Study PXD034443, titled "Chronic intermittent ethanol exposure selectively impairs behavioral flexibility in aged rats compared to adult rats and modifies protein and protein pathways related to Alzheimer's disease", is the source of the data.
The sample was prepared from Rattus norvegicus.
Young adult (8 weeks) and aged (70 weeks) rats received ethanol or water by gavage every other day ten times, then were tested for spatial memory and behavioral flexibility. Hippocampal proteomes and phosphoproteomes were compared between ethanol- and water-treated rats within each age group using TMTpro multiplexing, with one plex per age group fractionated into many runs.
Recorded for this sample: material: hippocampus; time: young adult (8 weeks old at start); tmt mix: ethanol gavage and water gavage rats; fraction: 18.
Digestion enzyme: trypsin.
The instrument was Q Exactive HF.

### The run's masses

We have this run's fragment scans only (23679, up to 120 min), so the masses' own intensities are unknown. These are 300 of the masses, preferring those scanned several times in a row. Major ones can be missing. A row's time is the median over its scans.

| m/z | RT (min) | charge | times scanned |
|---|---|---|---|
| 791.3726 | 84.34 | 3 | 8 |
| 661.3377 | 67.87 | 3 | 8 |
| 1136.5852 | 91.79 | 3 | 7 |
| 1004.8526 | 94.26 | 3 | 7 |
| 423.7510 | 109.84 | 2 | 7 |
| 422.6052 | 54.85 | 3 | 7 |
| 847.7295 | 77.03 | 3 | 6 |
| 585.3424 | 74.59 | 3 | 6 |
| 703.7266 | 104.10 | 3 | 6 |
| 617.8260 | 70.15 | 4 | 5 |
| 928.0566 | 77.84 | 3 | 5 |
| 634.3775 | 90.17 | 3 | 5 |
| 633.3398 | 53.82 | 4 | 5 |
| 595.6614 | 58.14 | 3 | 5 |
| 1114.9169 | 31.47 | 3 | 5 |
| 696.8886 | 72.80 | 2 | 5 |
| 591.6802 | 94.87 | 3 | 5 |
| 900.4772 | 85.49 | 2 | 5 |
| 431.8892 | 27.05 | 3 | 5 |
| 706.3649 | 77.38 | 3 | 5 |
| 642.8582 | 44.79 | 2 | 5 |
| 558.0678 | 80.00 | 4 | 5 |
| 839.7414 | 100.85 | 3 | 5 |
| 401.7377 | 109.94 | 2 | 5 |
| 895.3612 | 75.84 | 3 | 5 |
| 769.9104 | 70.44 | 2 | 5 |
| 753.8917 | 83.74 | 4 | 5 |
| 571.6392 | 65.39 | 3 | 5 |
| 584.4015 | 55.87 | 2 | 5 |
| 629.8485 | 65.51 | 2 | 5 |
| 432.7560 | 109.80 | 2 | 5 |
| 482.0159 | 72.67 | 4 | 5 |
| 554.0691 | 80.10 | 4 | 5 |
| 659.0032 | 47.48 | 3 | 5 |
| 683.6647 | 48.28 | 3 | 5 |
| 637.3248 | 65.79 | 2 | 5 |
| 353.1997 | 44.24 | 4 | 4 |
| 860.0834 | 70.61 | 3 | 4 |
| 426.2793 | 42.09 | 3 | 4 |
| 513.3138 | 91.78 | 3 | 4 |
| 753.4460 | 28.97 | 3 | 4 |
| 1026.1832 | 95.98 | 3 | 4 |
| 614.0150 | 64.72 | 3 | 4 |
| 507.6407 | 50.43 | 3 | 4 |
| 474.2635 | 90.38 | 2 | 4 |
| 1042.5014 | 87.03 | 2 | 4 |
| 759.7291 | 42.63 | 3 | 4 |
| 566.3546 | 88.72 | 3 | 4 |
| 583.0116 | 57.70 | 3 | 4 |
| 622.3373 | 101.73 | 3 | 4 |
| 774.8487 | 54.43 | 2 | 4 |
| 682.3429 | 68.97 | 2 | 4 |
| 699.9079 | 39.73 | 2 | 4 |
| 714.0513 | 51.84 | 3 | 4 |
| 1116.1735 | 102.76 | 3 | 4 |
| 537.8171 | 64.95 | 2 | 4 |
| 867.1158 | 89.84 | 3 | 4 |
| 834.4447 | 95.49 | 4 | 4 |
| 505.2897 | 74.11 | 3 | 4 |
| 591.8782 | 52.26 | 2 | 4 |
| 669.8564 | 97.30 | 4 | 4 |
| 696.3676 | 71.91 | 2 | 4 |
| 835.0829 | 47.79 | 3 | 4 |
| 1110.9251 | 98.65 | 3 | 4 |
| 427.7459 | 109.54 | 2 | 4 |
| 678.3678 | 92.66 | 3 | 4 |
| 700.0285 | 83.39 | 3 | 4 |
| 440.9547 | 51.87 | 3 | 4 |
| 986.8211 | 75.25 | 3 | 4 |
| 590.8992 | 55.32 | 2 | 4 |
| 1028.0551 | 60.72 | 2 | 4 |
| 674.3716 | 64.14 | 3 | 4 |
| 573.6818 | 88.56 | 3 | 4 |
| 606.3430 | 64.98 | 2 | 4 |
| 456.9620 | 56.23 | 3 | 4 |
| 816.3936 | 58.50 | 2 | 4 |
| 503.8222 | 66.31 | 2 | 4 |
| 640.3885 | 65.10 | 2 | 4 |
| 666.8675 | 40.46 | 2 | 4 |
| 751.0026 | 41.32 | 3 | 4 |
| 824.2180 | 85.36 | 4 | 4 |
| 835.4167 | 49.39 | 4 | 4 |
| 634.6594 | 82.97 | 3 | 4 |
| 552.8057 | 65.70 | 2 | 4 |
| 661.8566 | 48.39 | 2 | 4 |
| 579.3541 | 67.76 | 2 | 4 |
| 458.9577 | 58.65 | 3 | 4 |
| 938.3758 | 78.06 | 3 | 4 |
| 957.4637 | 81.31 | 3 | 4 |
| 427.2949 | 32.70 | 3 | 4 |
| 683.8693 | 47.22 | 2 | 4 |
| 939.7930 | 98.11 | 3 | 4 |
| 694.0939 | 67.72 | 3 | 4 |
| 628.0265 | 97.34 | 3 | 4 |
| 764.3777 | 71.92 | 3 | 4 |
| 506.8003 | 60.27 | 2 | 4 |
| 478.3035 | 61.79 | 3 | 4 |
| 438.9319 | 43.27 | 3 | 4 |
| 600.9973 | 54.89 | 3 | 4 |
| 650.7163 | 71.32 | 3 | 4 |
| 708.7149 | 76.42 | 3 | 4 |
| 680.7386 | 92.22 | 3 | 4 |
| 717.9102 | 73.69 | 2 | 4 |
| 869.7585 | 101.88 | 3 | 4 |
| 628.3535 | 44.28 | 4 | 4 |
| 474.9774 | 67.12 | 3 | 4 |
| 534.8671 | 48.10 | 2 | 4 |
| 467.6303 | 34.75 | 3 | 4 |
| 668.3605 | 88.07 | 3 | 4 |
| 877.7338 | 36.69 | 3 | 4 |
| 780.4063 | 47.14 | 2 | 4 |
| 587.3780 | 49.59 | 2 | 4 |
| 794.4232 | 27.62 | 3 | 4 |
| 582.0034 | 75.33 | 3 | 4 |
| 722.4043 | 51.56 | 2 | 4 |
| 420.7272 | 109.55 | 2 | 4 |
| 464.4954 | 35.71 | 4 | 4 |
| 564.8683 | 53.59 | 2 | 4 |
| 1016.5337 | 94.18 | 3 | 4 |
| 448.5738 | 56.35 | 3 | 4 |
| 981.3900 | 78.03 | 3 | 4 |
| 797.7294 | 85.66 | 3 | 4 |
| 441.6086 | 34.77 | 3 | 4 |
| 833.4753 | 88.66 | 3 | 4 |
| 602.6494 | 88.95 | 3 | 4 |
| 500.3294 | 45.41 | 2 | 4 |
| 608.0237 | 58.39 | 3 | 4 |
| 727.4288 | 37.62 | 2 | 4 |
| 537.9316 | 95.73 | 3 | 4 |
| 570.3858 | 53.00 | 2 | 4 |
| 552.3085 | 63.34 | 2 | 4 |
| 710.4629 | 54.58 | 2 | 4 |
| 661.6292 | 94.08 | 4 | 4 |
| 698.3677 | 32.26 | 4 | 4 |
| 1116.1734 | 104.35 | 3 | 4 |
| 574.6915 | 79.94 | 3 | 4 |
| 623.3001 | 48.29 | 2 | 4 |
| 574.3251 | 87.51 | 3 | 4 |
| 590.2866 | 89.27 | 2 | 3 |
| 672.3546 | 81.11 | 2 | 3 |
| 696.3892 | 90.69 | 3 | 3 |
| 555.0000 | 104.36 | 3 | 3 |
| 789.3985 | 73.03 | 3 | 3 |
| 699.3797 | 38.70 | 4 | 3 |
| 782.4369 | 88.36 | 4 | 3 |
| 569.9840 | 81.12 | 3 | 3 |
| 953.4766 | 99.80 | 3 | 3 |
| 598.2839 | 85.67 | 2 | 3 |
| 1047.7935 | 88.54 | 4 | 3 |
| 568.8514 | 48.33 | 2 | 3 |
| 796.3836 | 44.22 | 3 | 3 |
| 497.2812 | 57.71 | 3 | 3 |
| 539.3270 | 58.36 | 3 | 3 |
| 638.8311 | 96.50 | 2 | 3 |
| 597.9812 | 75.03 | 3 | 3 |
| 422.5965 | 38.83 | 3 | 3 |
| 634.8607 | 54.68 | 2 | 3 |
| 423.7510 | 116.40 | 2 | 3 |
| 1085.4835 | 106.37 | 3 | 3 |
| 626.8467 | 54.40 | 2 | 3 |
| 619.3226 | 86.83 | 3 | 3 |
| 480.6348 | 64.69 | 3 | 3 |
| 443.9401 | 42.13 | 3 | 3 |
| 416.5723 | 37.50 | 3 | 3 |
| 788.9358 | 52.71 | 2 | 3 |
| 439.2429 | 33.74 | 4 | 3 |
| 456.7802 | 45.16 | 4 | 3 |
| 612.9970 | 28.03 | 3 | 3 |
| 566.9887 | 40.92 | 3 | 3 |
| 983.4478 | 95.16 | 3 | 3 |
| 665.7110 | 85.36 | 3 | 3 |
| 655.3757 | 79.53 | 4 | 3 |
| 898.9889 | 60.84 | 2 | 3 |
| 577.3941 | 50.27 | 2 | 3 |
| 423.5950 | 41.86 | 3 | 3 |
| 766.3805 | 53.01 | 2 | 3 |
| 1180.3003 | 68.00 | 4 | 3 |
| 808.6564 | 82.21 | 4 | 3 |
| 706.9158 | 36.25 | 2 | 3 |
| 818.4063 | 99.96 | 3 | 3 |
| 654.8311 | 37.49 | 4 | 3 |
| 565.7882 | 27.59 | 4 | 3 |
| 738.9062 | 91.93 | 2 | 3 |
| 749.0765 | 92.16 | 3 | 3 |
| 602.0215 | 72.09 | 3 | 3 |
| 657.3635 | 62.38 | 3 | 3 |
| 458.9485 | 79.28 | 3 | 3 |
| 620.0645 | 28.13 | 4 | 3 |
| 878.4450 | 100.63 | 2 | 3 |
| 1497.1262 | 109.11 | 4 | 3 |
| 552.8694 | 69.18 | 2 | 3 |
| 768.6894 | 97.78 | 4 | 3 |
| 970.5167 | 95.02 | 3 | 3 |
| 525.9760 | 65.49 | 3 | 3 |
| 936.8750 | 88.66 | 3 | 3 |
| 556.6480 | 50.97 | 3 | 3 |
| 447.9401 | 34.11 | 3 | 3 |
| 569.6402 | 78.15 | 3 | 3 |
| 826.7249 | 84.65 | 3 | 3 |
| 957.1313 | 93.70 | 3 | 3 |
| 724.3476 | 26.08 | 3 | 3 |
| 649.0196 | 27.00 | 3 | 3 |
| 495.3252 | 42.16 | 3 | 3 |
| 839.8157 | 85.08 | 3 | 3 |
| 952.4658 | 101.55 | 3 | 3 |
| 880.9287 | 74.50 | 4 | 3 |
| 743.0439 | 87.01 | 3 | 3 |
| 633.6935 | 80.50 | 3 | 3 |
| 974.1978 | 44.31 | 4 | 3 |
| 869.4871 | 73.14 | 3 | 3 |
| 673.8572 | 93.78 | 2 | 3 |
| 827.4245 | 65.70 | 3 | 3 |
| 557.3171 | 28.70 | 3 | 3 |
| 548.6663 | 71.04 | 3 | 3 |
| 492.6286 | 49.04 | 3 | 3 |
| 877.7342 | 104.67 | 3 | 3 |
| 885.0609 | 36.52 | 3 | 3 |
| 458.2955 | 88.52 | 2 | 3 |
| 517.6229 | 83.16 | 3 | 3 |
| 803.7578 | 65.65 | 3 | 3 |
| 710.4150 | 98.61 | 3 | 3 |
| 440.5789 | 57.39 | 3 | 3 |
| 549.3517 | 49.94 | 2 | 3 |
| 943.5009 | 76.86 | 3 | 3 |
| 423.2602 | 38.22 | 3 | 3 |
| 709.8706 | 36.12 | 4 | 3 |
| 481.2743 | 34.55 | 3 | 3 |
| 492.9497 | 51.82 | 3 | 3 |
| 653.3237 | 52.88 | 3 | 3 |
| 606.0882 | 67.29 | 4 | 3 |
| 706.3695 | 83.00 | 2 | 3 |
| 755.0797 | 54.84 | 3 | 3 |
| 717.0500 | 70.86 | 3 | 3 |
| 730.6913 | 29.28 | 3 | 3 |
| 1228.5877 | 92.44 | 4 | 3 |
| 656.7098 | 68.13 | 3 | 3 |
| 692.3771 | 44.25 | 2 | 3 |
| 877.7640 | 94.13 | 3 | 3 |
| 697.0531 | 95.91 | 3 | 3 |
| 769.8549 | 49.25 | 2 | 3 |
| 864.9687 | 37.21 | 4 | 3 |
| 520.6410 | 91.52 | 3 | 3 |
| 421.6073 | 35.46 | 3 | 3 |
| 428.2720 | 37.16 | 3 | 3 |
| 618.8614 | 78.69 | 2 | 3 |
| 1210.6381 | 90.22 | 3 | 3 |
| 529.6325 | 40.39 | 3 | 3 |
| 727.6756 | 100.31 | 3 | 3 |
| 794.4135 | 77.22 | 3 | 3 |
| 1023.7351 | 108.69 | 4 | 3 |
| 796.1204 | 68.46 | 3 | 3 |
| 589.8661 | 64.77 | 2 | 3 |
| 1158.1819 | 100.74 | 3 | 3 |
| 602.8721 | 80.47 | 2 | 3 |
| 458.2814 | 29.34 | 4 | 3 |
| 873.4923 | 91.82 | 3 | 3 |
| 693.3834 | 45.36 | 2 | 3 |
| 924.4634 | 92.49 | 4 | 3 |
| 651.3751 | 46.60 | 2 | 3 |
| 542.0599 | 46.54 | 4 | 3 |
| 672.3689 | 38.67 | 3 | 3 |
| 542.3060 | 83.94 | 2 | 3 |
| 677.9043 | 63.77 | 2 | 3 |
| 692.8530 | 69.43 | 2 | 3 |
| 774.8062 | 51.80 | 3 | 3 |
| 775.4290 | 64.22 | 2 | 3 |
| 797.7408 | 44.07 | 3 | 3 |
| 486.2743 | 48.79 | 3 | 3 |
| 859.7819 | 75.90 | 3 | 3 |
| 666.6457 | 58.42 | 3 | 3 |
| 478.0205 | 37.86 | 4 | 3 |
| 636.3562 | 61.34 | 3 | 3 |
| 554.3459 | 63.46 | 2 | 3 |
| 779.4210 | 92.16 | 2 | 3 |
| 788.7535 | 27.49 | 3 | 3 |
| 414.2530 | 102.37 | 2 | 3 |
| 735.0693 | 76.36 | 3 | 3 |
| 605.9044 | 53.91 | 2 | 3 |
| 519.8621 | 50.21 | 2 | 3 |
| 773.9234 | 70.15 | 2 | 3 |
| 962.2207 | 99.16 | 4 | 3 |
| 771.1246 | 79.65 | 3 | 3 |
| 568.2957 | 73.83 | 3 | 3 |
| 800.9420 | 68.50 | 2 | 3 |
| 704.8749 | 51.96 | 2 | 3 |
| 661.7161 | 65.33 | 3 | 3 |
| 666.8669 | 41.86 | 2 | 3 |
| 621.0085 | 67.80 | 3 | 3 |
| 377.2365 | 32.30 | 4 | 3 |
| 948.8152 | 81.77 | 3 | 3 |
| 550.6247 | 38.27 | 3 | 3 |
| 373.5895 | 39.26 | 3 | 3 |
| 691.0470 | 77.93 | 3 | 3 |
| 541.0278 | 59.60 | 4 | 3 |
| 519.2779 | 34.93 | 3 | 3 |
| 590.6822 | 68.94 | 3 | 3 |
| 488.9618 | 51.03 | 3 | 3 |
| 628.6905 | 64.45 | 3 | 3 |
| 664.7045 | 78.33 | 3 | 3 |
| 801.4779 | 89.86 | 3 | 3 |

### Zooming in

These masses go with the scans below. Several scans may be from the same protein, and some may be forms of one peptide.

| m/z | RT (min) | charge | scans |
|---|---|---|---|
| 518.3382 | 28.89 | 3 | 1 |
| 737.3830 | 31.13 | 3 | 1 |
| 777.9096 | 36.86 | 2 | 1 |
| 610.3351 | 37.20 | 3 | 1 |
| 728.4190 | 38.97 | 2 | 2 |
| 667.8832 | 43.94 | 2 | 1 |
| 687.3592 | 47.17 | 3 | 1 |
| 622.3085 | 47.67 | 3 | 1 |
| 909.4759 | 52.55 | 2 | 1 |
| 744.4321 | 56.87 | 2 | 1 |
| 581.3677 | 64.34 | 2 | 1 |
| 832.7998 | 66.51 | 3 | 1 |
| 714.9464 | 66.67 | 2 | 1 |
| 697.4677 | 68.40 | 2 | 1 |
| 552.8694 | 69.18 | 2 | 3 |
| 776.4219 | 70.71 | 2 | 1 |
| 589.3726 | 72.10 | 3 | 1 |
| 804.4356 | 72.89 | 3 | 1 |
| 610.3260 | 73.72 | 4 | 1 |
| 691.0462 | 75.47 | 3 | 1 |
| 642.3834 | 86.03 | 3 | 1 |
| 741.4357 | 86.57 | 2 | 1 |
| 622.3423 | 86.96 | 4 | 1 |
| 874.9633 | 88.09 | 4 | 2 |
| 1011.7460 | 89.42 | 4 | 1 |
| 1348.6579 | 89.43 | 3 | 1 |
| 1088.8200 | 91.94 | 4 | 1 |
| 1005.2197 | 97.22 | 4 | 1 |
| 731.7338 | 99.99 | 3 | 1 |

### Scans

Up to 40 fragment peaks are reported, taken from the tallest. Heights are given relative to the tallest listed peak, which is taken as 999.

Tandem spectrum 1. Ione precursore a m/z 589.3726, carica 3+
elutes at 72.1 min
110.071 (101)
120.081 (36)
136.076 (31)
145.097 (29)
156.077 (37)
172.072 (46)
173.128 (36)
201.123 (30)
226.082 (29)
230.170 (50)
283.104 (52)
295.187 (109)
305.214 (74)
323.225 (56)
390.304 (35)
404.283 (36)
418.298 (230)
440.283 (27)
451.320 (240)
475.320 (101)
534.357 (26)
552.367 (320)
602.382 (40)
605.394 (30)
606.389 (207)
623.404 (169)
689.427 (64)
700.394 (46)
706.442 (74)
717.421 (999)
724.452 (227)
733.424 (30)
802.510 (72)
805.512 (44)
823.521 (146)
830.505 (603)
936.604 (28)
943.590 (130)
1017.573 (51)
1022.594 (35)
Peaks accounted for:
172.072,int. GN
173.128,int. VT-CO
201.123,int. VT
305.214,tag ion
390.304,a1
418.298,b1
451.320,y1
475.320,b2
534.357,y2-H2O
552.367,y2
605.394,y3-H2O
623.404,y3
689.427,a4
700.394,b4-NH3
706.442,y4-H2O
717.421,b4
724.452,y4
802.510,a5
805.512,y5-H2O
823.521,y5
830.505,b5
936.604,y6
943.590,b6
ID: (+304.21)-LGNQLIVTATK(+304.21) (firm)
From: Family with sequence similarity 171, member A1 (Fam171a1, A0A8I6AEW7)

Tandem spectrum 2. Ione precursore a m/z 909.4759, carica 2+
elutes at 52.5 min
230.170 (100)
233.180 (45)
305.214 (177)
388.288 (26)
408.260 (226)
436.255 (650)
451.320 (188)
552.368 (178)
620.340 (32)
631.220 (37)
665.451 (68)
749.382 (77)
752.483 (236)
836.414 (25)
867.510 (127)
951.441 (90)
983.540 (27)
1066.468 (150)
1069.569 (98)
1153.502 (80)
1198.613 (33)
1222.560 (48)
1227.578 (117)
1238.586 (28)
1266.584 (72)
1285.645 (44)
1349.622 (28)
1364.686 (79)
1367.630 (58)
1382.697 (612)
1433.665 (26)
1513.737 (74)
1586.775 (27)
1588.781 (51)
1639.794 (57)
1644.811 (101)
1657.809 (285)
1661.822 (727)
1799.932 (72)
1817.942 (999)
Peaks accounted for:
305.214,tag ion
408.260,a1
436.255,b1
451.320,y1
552.368,y2
620.340,b3
631.220,int. PSESDD
665.451,y3
749.382,b4
752.483,y4
836.414,b5
867.510,y5
951.441,b6
1066.468,b7
1069.569,y7
1153.502,b8
1198.613,y8
1238.586,a9
1266.584,b9
1285.645,y9
1349.622,b10-H2O
1364.686,y10-H2O
1367.630,b10
1382.697,y10
1817.942,p
ID: (+304.21)-MPSESDDSLTK(+304.21) (firm)
From: Ral GTPase-activating protein subunit alpha-1 (Ralgapa1, O55007)

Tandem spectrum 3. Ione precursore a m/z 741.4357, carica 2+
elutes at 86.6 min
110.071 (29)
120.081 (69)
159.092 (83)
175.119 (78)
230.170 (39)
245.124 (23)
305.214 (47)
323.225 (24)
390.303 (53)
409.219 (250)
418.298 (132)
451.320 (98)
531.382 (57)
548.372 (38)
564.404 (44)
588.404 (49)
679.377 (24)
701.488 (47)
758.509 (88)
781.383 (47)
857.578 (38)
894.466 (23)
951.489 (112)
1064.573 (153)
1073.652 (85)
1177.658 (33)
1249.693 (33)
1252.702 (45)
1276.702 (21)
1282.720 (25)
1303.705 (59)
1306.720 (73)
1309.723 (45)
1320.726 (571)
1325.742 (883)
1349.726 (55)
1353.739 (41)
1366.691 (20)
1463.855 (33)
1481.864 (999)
Peaks accounted for:
120.081,immonium F
175.119,y1
245.124,y2-NH3
305.214,tag ion
390.303,a1
409.219,y3
418.298,b1
531.382,b2
588.404,b3
701.488,b4
758.509,b5
781.383,y7
857.578,b6
894.466,y8
951.489,y9
1064.573,y10
1073.652,b8
1481.864,p
ID: (+304.21)-LLGLGVTDFSR (firm)
From: Myosin heavy chain 14 (Myh14, F1LNF0)

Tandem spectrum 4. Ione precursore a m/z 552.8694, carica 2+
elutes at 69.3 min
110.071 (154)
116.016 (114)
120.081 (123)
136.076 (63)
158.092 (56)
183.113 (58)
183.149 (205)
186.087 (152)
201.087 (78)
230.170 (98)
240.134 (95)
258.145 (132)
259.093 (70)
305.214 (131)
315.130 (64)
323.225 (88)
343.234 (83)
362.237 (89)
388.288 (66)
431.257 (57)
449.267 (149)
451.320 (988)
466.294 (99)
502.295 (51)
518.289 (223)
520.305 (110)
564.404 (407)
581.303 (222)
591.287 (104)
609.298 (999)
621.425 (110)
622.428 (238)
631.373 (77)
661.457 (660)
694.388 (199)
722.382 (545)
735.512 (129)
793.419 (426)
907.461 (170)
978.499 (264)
Peaks accounted for:
240.134,b3-H2O
258.145,b3
305.214,tag ion
451.320,y1
466.294,b5-H2O
564.404,y2
621.425,y3
ID: VSALLGLK(+304.21) (good)
From: Interactor of little elongation complex ELL subunit 1 (Ice1, A0A8I6AEG0)

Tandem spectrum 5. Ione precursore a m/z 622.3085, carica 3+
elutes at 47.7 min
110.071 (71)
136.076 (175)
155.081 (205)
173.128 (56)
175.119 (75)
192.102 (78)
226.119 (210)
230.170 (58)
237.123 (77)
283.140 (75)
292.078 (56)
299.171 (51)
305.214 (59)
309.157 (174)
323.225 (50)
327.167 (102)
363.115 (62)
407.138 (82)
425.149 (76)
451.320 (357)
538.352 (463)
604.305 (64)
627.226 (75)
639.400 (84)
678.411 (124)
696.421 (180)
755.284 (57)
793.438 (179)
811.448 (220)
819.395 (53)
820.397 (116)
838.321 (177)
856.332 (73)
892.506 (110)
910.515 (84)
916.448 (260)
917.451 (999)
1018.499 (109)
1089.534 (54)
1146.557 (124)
Peaks accounted for:
136.076,immonium Y
237.123,a2
292.078,int. C(+57.02)M
305.214,tag ion
363.115,int. C(+57.02)MA
407.138,b3-H2O
425.149,b3
451.320,y1
538.352,y2
627.226,b5
639.400,y3
678.411,y4-H2O
696.421,y4
755.284,b6
793.438,y5-H2O
811.448,y5
838.321,b7-H2O
856.332,b7
892.506,y6-H2O
910.515,y6
ID: YTC(+57.02)MAQTVVDGTSK(+304.21) (firm)
From: Contactin-2 (Cntn2, P22063)

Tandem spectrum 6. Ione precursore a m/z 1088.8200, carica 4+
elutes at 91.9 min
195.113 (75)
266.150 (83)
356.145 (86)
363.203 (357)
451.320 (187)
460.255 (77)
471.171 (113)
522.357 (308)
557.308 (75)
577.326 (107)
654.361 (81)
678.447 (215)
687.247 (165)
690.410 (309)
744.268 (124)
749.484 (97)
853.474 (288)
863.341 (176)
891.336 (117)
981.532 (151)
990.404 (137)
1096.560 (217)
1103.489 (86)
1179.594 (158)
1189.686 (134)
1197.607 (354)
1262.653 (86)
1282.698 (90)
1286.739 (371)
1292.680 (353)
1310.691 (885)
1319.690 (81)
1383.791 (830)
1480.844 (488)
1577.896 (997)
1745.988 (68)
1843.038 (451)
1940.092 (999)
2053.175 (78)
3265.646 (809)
Peaks accounted for:
195.113,int. PP
266.150,int. PPA
356.145,int. PEE
363.203,int. PPPA
451.320,y1
460.255,int. PPPAP
471.171,int. PEED
522.357,y2
557.308,int. PPPAPP
577.326,b3
678.447,y4
687.247,int. PEEDTD
690.410,b4
749.484,y5
853.474,b5
981.532,b6
1096.560,b7
1179.594,b8-H2O
1189.686,y10
1197.607,b8
1282.698,a9
1286.739,y11
1292.680,b9-H2O
1310.691,b9
1383.791,y12
1480.844,y13
1577.896,y14
1745.988,y16
1843.038,y17
1940.092,y18
2053.175,y19
ID: (+304.21)-SNALYQDTLPEEDTDGFVIPPPAPPPPPGSAQAGVAK(+304.21) (firm)
From: SH3 and multiple ankyrin repeat domains protein 2 (Shank2, Q9QX74)

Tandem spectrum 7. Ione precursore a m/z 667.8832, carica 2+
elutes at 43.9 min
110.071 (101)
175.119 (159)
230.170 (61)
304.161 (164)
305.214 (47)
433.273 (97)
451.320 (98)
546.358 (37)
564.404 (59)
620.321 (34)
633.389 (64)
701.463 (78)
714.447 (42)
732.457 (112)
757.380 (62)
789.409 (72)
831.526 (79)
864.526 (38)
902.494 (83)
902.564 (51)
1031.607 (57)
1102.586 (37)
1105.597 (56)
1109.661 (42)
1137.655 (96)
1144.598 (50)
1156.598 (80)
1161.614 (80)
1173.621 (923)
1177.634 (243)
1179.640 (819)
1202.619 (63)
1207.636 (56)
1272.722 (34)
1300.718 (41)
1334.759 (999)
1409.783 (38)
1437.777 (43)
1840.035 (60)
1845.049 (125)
Peaks accounted for:
175.119,y1
304.161,y2
305.214,tag ion
433.273,b1
546.358,b2
633.389,b3
714.447,b4-H2O
732.457,b4
789.409,y7
831.526,b5
902.494,y8
902.564,b6
1031.607,b7
1334.759,p
ID: (+304.21)-QISVVAEER (firm)
From: Glycogen debranching enzyme (Agl, A6HVA9)

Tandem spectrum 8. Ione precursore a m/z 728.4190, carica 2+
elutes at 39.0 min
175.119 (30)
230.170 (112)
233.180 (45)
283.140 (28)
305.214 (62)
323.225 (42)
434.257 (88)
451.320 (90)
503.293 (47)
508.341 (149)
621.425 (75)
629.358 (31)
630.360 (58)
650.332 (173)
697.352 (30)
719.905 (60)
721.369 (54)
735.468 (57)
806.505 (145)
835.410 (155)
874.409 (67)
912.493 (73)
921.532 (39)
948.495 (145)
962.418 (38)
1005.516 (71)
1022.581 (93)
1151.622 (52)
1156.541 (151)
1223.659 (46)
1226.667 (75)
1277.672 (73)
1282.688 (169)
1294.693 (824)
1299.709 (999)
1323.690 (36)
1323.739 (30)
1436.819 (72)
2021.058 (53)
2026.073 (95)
Peaks accounted for:
305.214,tag ion
434.257,b1
451.320,y1
508.341,y2
621.425,y3
650.332,b3
719.905,p-NH3++
721.369,b4
735.468,y4
806.505,y5
835.410,b5
921.532,y6
948.495,b6
1005.516,b7
1022.581,y7
ID: (+304.21)-ETDANLGK(+304.21) (firm)
From: Vesicle transport through interaction with t-SNAREs homolog 1A (Vti1a, Q9JI51)

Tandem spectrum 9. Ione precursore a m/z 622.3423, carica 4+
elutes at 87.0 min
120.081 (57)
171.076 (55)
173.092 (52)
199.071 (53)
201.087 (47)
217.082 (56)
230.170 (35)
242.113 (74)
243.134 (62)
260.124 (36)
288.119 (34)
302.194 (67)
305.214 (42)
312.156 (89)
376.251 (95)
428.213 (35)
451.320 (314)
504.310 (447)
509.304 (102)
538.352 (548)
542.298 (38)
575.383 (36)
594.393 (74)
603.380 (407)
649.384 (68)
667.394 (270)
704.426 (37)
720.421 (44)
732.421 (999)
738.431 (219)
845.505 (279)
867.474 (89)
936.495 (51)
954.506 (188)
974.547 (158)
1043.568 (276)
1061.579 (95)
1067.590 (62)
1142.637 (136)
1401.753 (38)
Peaks accounted for:
173.092,int. TA
199.071,int. ES-H2O
201.087,int. EA
217.082,int. ES
242.113,int. STA-H2O
243.134,int. EL
260.124,int. STA
288.119,int. SEA
305.214,tag ion
376.251,b1
451.320,y1
504.310,b2
538.352,y2
575.383,a3
603.380,b3
649.384,y3-H2O
667.394,y3
704.426,a4
720.421,y4-H2O
732.421,b4
738.431,y4
845.505,b5
867.474,y5
936.495,y6-H2O
954.506,y6
974.547,b6
1043.568,b7-H2O
1061.579,b7
1067.590,y7
1142.637,b8-H2O
1401.753,b11-H2O
ID: (+304.21)-AQVELESVSTALSEAESK(+304.21) (firm)
From: Myosin heavy chain 14 (Myh14, F1LNF0)

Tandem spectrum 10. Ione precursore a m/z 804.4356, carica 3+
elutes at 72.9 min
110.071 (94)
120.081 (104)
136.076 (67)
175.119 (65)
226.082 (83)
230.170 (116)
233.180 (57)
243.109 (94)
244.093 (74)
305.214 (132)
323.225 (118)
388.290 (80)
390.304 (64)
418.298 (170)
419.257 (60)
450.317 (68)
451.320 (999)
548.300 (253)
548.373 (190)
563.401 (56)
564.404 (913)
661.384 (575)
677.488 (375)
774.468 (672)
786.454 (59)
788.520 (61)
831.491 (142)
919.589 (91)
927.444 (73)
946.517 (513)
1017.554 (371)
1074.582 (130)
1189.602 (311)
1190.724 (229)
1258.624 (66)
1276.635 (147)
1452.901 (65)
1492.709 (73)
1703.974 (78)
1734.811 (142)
Peaks accounted for:
226.082,int. EN-H2O
243.109,int. NQ
244.093,int. EN
305.214,tag ion
419.257,b1
451.320,y1
548.300,b2
564.404,y2
661.384,b3
677.488,y3
774.468,b4
788.520,y4-NH3
831.491,b5
919.589,y5
946.517,b6
1017.554,b7
1074.582,b8
1189.602,b9
1258.624,b10-H2O
1276.635,b10
1492.709,b12
1734.811,b14
ID: (+304.21)-NELLGDAGN(+0.98)SSENQLIK(+304.21) (firm)
From: Vesicle transport through interaction with t-SNAREs homolog 1A (Vti1a, Q9JI51)

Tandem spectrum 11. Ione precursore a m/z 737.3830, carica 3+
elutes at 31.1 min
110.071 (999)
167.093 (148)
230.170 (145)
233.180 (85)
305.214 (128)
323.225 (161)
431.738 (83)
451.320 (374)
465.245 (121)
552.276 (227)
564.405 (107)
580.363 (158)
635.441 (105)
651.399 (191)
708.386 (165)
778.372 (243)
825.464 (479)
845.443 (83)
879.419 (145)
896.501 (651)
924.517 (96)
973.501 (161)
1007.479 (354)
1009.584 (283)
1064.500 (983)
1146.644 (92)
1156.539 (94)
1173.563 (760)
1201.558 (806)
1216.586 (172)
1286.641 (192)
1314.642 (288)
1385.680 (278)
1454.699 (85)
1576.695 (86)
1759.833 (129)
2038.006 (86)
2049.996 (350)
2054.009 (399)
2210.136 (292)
Peaks accounted for:
110.071,immonium H
305.214,tag ion
451.320,y1
465.245,b1
552.276,b2
580.363,y2
651.399,y3
778.372,b4
825.464,y5
879.419,b5
896.501,y6
1007.479,b6
1009.584,y7
1064.500,b7
1146.644,y8
1173.563,a8
1201.558,b8
1286.641,a9
1314.642,b9
1385.680,b10
1454.699,b11-H2O
1759.833,b14
2210.136,p
ID: (+304.21)-C(+57.02)SPETQGHLASSAEK(+304.21) (firm)
From: Choline O-acetyltransferase (Chat, P32738)

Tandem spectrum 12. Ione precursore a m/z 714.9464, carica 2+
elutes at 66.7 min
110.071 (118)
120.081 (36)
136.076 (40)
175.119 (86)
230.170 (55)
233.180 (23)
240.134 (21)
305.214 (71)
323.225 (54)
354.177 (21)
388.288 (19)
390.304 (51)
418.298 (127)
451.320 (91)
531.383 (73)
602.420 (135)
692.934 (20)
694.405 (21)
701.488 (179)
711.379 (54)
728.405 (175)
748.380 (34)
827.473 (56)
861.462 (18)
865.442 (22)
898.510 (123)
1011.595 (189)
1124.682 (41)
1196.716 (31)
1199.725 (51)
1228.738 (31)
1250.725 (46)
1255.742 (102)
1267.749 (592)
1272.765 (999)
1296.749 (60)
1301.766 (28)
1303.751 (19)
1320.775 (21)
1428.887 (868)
Peaks accounted for:
175.119,y1
240.134,int. PAA
305.214,tag ion
354.177,int. PAAN
390.304,a1
418.298,b1
531.383,b2
602.420,b3
701.488,b4
711.379,y7-NH3
728.405,y7
827.473,y8
898.510,y9
1011.595,y10
1428.887,p
ID: (+304.21)-LLAVPAANTVR (firm)
From: Fibroblast growth factor receptor (Fgfr3, A0A0G2K210)

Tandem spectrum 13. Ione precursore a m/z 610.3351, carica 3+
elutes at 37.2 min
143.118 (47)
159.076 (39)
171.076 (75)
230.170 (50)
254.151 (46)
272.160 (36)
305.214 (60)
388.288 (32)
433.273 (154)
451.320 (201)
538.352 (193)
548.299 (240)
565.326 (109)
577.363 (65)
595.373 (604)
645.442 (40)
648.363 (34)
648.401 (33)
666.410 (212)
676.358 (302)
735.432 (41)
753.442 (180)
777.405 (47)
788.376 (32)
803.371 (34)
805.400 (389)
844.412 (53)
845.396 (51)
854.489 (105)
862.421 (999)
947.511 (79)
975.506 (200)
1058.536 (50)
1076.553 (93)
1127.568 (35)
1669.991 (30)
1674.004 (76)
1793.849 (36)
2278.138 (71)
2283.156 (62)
Peaks accounted for:
159.076,int. SA
254.151,int. GLT-H2O
272.160,int. GLT
305.214,tag ion
433.273,b1
451.320,y1
538.352,y2
548.299,b2
577.363,y3-H2O
595.373,y3
648.363,a3
648.401,y4-H2O
666.410,y4
676.358,b3
735.432,y5-H2O
753.442,y5
777.405,a4
788.376,b4-NH3
805.400,b4
844.412,b5-H2O
845.396,b5-NH3
854.489,y6
862.421,b5
947.511,a6
975.506,b6
1058.536,b7-H2O
1076.553,b7
ID: (+304.21)-QDQEGLTSAGSK(+304.21) (firm)
From: Family with sequence similarity 171, member A1 (Fam171a1, A0A8I6AEW7)

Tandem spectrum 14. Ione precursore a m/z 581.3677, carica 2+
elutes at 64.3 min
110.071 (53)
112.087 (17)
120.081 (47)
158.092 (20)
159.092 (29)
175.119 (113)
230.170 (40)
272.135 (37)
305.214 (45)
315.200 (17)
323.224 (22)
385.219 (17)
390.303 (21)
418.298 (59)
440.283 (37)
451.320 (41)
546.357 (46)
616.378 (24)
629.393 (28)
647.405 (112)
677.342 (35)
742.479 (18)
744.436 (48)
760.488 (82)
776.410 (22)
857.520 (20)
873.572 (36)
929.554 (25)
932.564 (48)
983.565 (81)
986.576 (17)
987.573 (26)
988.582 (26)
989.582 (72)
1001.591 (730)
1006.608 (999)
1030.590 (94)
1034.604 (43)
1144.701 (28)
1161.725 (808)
Peaks accounted for:
112.087,immonium R-NH3
158.092,y1-NH3
175.119,y1
272.135,y2-NH3
305.214,tag ion
385.219,y3-NH3
390.303,a1
418.298,b1
546.357,b2
616.378,y5
629.393,b3-H2O
647.405,b3
742.479,b4-H2O
744.436,y6
760.488,b4
873.572,b5
1161.725,p
ID: (+304.21)-LQTLLNR (tentative) or (+304.21)-LQTILNR (tentative)
The I/L forms fit the peaks equally well.
From: Calpain-1 catalytic subunit (Capn1, P97571)

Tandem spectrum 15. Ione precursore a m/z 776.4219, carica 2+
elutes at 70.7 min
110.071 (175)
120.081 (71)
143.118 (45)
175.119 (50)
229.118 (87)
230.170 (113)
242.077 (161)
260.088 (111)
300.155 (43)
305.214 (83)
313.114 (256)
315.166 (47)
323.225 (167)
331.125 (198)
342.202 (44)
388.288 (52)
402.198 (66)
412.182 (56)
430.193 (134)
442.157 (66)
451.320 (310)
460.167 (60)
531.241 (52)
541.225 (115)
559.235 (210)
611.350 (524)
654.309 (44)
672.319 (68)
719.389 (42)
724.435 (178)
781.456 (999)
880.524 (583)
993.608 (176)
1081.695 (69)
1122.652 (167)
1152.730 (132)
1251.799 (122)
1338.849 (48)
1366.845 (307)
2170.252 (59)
Peaks accounted for:
229.118,int. VE
242.077,b3-H2O
260.088,b3
300.155,int. AVE
305.214,tag ion
313.114,b4-H2O
315.166,int. GSAV
331.125,b4
342.202,int. VEI
402.198,a5
412.182,b5-H2O
430.193,b5
451.320,y1
531.241,a6
541.225,b6-H2O
559.235,b6
611.350,y2
654.309,b7-H2O
672.319,b7
724.435,y3
781.456,y4
880.524,y5
993.608,y6
1122.652,y7
ID: DGSAVEIVGLC(+57.02)K(+304.21) (firm)
From: Glycogen debranching enzyme (Agl, A6HVA9)

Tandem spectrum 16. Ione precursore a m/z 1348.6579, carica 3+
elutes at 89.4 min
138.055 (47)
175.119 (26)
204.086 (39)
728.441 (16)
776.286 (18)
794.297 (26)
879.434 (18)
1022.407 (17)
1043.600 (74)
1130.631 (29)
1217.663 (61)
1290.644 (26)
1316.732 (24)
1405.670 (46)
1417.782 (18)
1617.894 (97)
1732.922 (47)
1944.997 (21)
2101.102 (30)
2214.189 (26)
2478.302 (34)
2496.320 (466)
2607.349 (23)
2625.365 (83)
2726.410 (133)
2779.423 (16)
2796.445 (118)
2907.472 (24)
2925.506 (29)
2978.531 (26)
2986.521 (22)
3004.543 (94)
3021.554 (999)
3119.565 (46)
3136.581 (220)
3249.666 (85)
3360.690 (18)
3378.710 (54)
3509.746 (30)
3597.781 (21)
Peaks accounted for:
175.119,y1
728.441,y8
776.286,b8-H2O
794.297,b8
1022.407,b10
1043.600,y11
1130.631,y12
1217.663,y13
1290.644,y38+++
1316.732,y14
1417.782,y15
1617.894,y17
1732.922,y18
1944.997,y20
2101.102,y21
2214.189,y22
2478.302,y25-H2O
2496.320,y25
2607.349,y26-H2O
2625.365,y26
2726.410,y27
2779.423,y28-H2O
2907.472,y29-H2O
2925.506,y29
3004.543,y30-H2O
3119.565,y31-H2O
3597.781,y35
ID: SSQGSSMEIDPQATEPGQLRPDDSLTVSSPFAAAIAGAVR (good)
From: SH3 and multiple ankyrin repeat domains protein 2 (Shank2, Q9QX74)

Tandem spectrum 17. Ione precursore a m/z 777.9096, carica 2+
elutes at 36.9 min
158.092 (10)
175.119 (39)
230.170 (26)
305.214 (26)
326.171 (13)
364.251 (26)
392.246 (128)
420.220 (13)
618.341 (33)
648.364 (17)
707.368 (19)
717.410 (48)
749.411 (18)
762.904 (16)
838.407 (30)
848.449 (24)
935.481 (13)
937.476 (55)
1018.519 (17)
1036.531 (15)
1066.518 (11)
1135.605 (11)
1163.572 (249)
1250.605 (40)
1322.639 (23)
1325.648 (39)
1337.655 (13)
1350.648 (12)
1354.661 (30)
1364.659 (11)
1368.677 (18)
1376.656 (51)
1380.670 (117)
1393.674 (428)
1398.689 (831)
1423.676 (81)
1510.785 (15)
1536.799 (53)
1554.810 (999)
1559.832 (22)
Peaks accounted for:
158.092,y1-NH3
175.119,y1
305.214,tag ion
326.171,int. PEV
364.251,a1
392.246,b1
420.220,y4
618.341,b3
707.368,y7
717.410,b4
838.407,y8
848.449,b5
935.481,b6
937.476,y9
1018.519,b7-H2O
1036.531,b7
1066.518,y10
1135.605,b8
1163.572,y11
1554.810,p
ID: (+304.21)-SPEVMSTVSGTR (firm)
From: SH3 and multiple ankyrin repeat domains protein 2 (Shank2, Q9QX74)

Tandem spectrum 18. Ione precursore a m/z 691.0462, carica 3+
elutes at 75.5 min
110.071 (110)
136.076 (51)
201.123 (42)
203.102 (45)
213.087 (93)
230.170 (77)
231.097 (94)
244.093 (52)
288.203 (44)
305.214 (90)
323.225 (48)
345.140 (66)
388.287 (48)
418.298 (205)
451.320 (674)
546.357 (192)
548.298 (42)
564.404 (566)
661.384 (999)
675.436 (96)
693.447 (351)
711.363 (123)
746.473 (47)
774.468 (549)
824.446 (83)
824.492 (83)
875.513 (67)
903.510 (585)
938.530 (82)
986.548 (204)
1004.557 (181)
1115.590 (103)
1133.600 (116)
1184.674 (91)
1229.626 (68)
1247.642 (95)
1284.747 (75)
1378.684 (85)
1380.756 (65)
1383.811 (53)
Peaks accounted for:
203.102,int. ET-CO
213.087,int. ET-H2O
231.097,int. ET
244.093,int. QD
305.214,tag ion
345.140,int. TEN
418.298,b1
451.320,y1
546.357,b2
564.404,y2
661.384,b3
675.436,y3-H2O
693.447,y3
746.473,a4
774.468,b4
824.492,y4
875.513,a5
903.510,b5
938.530,y5
986.548,b6-H2O
1004.557,b6
1115.590,b7-H2O
1133.600,b7
1229.626,b8-H2O
1247.642,b8
1378.684,b9
ID: (+304.21)-IQDLETENMELK(+304.21) (firm)
From: PTB domain-containing engulfment adapter protein 1 (Gulp1, Q5PQS4)

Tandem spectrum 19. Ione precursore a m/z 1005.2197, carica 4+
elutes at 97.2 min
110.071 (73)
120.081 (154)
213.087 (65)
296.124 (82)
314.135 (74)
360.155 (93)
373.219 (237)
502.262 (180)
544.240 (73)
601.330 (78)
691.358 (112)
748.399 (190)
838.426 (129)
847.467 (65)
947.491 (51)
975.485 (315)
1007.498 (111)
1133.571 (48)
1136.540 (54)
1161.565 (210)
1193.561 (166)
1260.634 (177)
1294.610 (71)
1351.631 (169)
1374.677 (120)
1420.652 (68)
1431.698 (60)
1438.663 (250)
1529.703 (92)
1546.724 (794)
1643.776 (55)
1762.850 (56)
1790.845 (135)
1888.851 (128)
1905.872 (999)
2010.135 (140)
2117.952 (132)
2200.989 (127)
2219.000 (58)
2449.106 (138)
Peaks accounted for:
110.071,immonium H
120.081,immonium F
213.087,int. DP
296.124,int. PDT-H2O
314.135,int. PDT
360.155,int. DPF
373.219,y3
502.262,y4
601.330,y5
691.358,b4
748.399,y6
838.426,b5
847.467,y7
947.491,a6
975.485,b6
1007.498,y8
1133.571,a7
1136.540,y9
1161.565,b7
1193.561,y10
1260.634,b8
1294.610,y11
1351.631,y12
1374.677,b9
1420.652,y13-H2O
1431.698,b10
1438.663,y13
1529.703,b11-NH3
1546.724,b11
1643.776,b12
1762.850,a13
1790.845,b13
1888.851,b14-NH3
1905.872,b14
2117.952,b16
2200.989,b17-H2O
2219.000,b17
2449.106,b19-H2O
ID: (+304.21)-VGDDFHWVNGDPFDPDTFTISGTGEC(+57.02)VFVEPTR (firm)
From: C-type lectin domain family 2 member L (Clec2l, Q0ZCA7)

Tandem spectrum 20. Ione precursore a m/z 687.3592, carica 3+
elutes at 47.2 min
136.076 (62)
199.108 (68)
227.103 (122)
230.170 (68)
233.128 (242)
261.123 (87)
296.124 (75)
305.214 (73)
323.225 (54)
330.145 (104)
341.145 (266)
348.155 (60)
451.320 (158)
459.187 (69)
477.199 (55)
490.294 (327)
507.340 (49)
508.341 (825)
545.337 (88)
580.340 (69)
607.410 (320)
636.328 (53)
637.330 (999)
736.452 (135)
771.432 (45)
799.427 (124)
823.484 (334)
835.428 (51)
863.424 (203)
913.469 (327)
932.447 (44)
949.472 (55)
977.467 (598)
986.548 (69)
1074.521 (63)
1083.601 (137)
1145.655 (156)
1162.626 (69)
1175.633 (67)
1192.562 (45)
Peaks accounted for:
136.076,immonium Y
199.108,int. PE-CO
227.103,int. PE
233.128,int. PY-CO
261.123,int. PY
305.214,tag ion
330.145,int. PYS-H2O
341.145,int. PEN
348.155,int. PYS
451.320,y1
477.199,int. PYSE
490.294,b2
508.341,y2
607.410,y3
637.330,b3
736.452,y4
799.427,b5-CH4SO
823.484,y5
835.428,a5
863.424,b5
913.469,b6-CH4SO
949.472,a6
977.467,b6
986.548,y6
1074.521,b7
1083.601,y7
ID: (+304.21)-GQM(+15.99)PENPYSEVGK(+304.21) (firm)
From: SH3 and multiple ankyrin repeat domains protein 2 (Shank2, Q9QX74)

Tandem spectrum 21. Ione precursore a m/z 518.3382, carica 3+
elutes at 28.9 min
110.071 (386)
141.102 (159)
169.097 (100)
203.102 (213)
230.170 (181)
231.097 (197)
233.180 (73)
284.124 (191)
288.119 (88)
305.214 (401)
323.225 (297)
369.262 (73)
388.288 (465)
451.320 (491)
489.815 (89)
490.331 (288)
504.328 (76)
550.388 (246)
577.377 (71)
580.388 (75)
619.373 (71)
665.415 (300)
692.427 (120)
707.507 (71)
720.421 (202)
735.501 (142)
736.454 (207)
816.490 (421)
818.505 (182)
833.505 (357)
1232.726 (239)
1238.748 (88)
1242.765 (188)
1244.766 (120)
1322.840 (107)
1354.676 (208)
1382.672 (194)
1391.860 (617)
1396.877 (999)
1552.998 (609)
Peaks accounted for: nothing assigned
ID: unassigned

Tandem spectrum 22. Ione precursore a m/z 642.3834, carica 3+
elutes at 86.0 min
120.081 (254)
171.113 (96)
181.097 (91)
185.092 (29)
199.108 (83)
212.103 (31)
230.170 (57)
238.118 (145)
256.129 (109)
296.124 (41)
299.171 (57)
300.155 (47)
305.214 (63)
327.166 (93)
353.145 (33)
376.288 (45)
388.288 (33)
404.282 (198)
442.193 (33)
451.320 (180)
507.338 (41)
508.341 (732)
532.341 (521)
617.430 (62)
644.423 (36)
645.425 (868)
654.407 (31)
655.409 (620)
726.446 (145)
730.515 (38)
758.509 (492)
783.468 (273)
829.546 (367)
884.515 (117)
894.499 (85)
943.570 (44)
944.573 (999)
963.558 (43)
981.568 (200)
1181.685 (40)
Peaks accounted for:
120.081,immonium F
171.113,int. PT-CO
181.097,int. PT-H2O
199.108,int. PT
238.118,int. PTG-H2O
256.129,int. PTG
300.155,int. LAD
305.214,tag ion
327.166,int. PTGA
376.288,a1
404.282,b1
451.320,y1
508.341,y2
532.341,b2
617.430,a3
645.425,b3
655.409,y3
726.446,y4
730.515,a4
758.509,b4
783.468,y5
829.546,b5
884.515,y6
944.573,b6
963.558,y7-H2O
981.568,y7
1181.685,b9-H2O
ID: (+304.21)-VQLLADPTGAFGK(+304.21) (firm)
From: Peroxiredoxin-5, mitochondrial (Prdx5, Q9R063)

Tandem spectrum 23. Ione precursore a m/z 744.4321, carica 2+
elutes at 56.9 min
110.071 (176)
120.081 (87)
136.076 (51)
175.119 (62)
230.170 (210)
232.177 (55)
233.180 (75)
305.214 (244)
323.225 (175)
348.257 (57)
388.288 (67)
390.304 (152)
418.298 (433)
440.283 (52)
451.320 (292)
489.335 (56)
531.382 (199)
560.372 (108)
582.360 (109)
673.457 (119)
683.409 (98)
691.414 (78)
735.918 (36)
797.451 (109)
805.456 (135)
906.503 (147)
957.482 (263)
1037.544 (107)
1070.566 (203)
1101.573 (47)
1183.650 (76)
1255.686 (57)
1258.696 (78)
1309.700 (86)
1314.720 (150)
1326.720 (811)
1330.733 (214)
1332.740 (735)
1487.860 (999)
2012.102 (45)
Peaks accounted for:
305.214,tag ion
390.304,a1
418.298,b1
451.320,y1
531.382,b2
582.360,y2
683.409,y3
691.414,b3
735.918,p-NH3++
797.451,y4
805.456,b4
906.503,b5
957.482,y5
1037.544,b6
1070.566,y6
1487.860,p
ID: (+304.21)-LIC(+57.02)NTMK(+304.21) (firm)
From: Ral GTPase-activating protein subunit alpha-1 (Ralgapa1, O55007)

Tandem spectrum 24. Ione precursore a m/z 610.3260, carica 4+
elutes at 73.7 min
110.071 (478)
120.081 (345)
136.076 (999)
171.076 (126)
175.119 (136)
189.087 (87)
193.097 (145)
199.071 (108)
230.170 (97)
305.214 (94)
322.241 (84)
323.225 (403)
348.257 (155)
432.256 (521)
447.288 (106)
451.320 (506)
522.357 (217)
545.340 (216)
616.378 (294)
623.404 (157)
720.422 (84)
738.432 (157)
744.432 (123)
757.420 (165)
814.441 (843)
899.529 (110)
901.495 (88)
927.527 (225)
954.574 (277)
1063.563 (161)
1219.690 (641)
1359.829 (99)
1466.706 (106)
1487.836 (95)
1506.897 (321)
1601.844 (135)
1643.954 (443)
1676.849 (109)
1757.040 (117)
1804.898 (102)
Peaks accounted for:
110.071,immonium H
120.081,immonium F
136.076,immonium Y
175.119,y1
305.214,tag ion
432.256,y4
545.340,y5
616.378,y6
744.432,y7
954.574,y9
1466.706,b10-H2O
1676.849,b12-H2O
1804.898,b13-H2O
ID: (+304.21)-ESGYNMIHFTPLQALGLSR (good)
From: Glycogen debranching enzyme (Agl, A6HVA9)

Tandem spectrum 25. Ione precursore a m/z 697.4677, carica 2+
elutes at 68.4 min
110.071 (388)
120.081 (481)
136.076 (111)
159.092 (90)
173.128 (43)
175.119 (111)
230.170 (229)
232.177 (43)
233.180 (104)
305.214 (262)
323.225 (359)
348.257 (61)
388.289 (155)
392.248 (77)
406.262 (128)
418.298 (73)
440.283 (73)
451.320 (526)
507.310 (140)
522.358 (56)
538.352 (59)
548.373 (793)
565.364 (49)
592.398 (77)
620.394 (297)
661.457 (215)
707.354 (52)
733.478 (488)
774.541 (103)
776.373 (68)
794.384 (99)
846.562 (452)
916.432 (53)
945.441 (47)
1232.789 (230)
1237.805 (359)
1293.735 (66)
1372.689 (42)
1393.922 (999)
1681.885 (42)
Peaks accounted for:
305.214,tag ion
406.262,b1
451.320,y1
507.310,b2
548.373,y2
592.398,a3
620.394,b3
661.457,y3
733.478,b4
774.541,y4
846.562,b5
1393.922,p
ID: (+304.21)-TTIILPK(+304.21) (good) or (+304.21)-TTLILPK(+304.21) (speculative)
The I/L forms fit the peaks equally well.
From: Interactor of little elongation complex ELL subunit 1 (Ice1, A0A8I6AEG0)

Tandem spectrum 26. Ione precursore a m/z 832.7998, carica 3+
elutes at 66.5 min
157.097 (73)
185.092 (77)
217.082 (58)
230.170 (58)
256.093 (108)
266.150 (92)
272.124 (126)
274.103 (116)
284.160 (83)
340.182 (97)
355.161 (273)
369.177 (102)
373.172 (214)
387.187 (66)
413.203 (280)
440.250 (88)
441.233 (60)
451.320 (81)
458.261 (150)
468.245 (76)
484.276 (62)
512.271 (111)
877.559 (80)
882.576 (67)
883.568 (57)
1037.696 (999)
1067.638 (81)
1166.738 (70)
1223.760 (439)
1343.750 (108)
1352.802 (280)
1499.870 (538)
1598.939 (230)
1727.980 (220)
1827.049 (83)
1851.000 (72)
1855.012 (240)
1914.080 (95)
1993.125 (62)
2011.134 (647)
Peaks accounted for:
157.097,b2
185.092,int. PS
217.082,int. DT
256.093,int. GDT-H2O
266.150,int. PSV-H2O
272.124,b3
274.103,int. GDT
284.160,int. PSV
355.161,b4-H2O
373.172,b4
387.187,int. GDTI
413.203,int. PSVE
451.320,y1
468.245,b5-H2O
512.271,int. PSVEV
1037.696,y4
1166.738,y5
1223.760,y6
1352.802,y7
1499.870,y8
1598.939,y9
1727.980,y10
1827.049,y11
1914.080,y12
1993.125,y13-H2O
2011.134,y13
ID: VGDTIPSVEVFEGEPGK(+304.21)K(+304.21) (firm)
From: Peroxiredoxin-5, mitochondrial (Prdx5, Q9R063)

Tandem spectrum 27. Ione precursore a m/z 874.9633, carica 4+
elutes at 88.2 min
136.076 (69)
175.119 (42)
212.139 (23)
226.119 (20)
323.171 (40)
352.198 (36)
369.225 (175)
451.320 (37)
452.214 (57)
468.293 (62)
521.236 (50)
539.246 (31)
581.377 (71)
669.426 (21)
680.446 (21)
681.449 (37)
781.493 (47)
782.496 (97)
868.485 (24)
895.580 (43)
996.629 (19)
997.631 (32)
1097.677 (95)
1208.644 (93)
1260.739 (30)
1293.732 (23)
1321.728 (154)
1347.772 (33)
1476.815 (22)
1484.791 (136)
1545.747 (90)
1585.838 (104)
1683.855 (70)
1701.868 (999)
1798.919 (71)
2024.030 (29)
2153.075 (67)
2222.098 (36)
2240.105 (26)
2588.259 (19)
Peaks accounted for: nothing assigned
ID: unidentified

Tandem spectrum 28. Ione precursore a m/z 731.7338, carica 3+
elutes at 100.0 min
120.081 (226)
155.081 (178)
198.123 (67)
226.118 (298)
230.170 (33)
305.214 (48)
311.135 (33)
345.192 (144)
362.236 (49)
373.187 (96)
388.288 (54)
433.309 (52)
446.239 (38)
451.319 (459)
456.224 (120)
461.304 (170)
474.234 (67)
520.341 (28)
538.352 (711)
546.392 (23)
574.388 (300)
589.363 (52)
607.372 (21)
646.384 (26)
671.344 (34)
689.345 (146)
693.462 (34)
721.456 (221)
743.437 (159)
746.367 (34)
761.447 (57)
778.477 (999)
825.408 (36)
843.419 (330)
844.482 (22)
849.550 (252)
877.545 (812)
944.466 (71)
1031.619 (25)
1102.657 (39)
Peaks accounted for:
120.081,immonium F
155.081,int. PG
226.118,int. PGA
305.214,tag ion
362.236,b1
373.187,int. PGAF
433.309,a2
451.319,y1
461.304,b2
474.234,int. PGAFT
520.341,y2-H2O
538.352,y2
546.392,a3
574.388,b3
689.345,y3
693.462,a4
721.456,b4
746.367,y4
778.477,b5
825.408,y5-H2O
843.419,y5
849.550,a6
877.545,b6
944.466,y6
1031.619,b8
1102.657,b9
ID: (+304.21)-GVLFGVPGAFTPGC(+47.98)SK(+304.21) (good)
From: Peroxiredoxin-5, mitochondrial (Prdx5, Q9R063)

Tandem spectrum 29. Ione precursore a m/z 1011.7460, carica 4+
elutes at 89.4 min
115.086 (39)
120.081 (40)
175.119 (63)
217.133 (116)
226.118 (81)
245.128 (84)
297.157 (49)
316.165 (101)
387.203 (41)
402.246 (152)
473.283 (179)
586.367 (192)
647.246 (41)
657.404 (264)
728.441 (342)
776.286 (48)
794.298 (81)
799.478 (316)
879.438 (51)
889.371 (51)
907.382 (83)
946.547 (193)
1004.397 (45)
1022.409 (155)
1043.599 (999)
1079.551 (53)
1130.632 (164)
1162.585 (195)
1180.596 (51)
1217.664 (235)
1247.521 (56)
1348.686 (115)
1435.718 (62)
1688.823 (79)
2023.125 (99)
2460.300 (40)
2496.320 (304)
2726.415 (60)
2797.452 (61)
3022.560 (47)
Same neutral mass as scan 16, at another charge and at about the same time. Shared peaks include that scan's b10, y1, y8, y11, y12, y13, y25 and y27.
Peaks accounted for:
120.081,immonium F
175.119,y1
217.133,int. PF-CO
226.118,int. PQ
245.128,int. PF
297.157,int. PQA
316.165,int. PFA
387.203,int. PFAA
402.246,y4
473.283,y5
586.367,y6
647.246,b7-H2O
657.404,y7
728.441,y8
776.286,b8-H2O
794.298,b8
799.478,y9
889.371,b9-H2O
907.382,b9
946.547,y10
1004.397,b10-H2O
1022.409,b10
1043.599,y11
1130.632,y12
1217.664,y13
1247.521,b12
2496.320,y25
2726.415,y27
2797.452,y28
3022.560,y30
ID: SSQGSSMEIDPQATEPGQLRPDDSLTVSSPFAAAIAGAVR (good)
From: SH3 and multiple ankyrin repeat domains protein 2 (Shank2, Q9QX74)

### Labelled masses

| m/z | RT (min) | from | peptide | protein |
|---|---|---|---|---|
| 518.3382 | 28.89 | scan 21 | no label | - |
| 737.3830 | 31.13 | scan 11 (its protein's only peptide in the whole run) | (+304.21)-C(+57.02)SPETQGHLASSAEK(+304.21) | Chat (rests on one peptide) |
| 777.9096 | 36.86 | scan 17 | (+304.21)-SPEVMSTVSGTR | Shank2 |
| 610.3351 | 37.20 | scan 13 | (+304.21)-QDQEGLTSAGSK(+304.21) | Fam171a1 |
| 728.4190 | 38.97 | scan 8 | (+304.21)-ETDANLGK(+304.21) | Vti1a |
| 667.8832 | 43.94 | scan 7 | (+304.21)-QISVVAEER | Agl |
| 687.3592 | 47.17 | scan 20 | (+304.21)-GQM(+15.99)PENPYSEVGK(+304.21) | Shank2 |
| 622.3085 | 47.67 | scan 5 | YTC(+57.02)MAQTVVDGTSK(+304.21) | Cntn2 |
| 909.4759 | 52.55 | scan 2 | (+304.21)-MPSESDDSLTK(+304.21) | Ralgapa1 |
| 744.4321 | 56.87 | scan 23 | (+304.21)-LIC(+57.02)NTMK(+304.21) | Ralgapa1 |
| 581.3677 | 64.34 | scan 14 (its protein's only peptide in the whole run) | (+304.21)-LQTLLNR (I or L uncertain) | Capn1 (rests on one peptide) |
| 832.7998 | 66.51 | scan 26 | VGDTIPSVEVFEGEPGK(+304.21)K(+304.21) | Prdx5 |
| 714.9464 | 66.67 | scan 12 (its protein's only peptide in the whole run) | (+304.21)-LLAVPAANTVR | Fgfr3 (rests on one peptide) |
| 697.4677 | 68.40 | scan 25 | (+304.21)-TTIILPK(+304.21) | Ice1 |
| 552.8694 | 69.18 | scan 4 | VSALLGLK(+304.21) | Ice1 |
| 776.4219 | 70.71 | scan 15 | DGSAVEIVGLC(+57.02)K(+304.21) | Agl |
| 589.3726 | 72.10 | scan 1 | (+304.21)-LGNQLIVTATK(+304.21) | Fam171a1 |
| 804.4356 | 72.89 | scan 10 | (+304.21)-NELLGDAGN(+0.98)SSENQLIK(+304.21) | Vti1a |
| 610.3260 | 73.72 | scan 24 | (+304.21)-ESGYNMIHFTPLQALGLSR | Agl |
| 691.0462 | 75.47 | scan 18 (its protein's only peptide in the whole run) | (+304.21)-IQDLETENMELK(+304.21) | Gulp1 (rests on one peptide) |
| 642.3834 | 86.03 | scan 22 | (+304.21)-VQLLADPTGAFGK(+304.21) | Prdx5 |
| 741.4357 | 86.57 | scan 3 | (+304.21)-LLGLGVTDFSR | Myh14 |
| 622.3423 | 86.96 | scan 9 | (+304.21)-AQVELESVSTALSEAESK(+304.21) | Myh14 |
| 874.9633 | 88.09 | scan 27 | no label | - |
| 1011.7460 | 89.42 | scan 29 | SSQGSSMEIDPQATEPGQLRPDDSLTVSSPFAAAIAGAVR | Shank2 |
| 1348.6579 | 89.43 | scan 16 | SSQGSSMEIDPQATEPGQLRPDDSLTVSSPFAAAIAGAVR | Shank2 |
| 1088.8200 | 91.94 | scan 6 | (+304.21)-SNALYQDTLPEEDTDGFVIPPPAPPPPPGSAQAGVAK(+304.21) | Shank2 |
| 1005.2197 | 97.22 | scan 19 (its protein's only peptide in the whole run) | (+304.21)-VGDDFHWVNGDPFDPDTFTISGTGEC(+57.02)VFVEPTR | Clec2l (rests on one peptide) |
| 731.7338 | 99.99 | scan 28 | (+304.21)-GVLFGVPGAFTPGC(+47.98)SK(+304.21) | Prdx5 |

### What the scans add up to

- Scans 1 and 13: 2 peptides of Family with sequence similarity 171, member A1 (Fam171a1, A0A8I6AEW7). These scans cover residues 82-92 and 501-512 of its 893 residues.
- Scans 2 and 23: 2 peptides of Ral GTPase-activating protein subunit alpha-1 (Ralgapa1, O55007). These scans cover residues 1150-1156 and 1885-1895 of its 2035 residues.
- Scans 3 and 9: 2 peptides of Myosin heavy chain 14 (Myh14, F1LNF0). These scans cover residues 420-430 and 1319-1336 of its 2013 residues.
- Scans 4 and 25: 2 peptides of Interactor of little elongation complex ELL subunit 1 (Ice1, A0A8I6AEG0). These scans cover residues 731-737 and 1744-1751 of its 2223 residues.
- Scans 6, 16, 17, 20 and 29: 4 peptides of SH3 and multiple ankyrin repeat domains protein 2 (Shank2, Q9QX74). These scans cover residues 608-620, 673-712, 1184-1220 and 1286-1297 of its 1474 residues.
- Scans 7, 15 and 24: 3 peptides of Glycogen debranching enzyme (Agl, A6HVA9). These scans cover residues 152-170, 667-675 and 1280-1291 of its 1532 residues.
- Scans 8 and 10: 2 peptides of Vesicle transport through interaction with t-SNAREs homolog 1A (Vti1a, Q9JI51). These scans cover residues 101-117 and 176-183 of its 224 residues.
- Scans 22, 26 and 28: 3 peptides of Peroxiredoxin-5, mitochondrial (Prdx5, Q9R063). These scans cover residues 57-74, 86-101 and 146-158 of its 213 residues.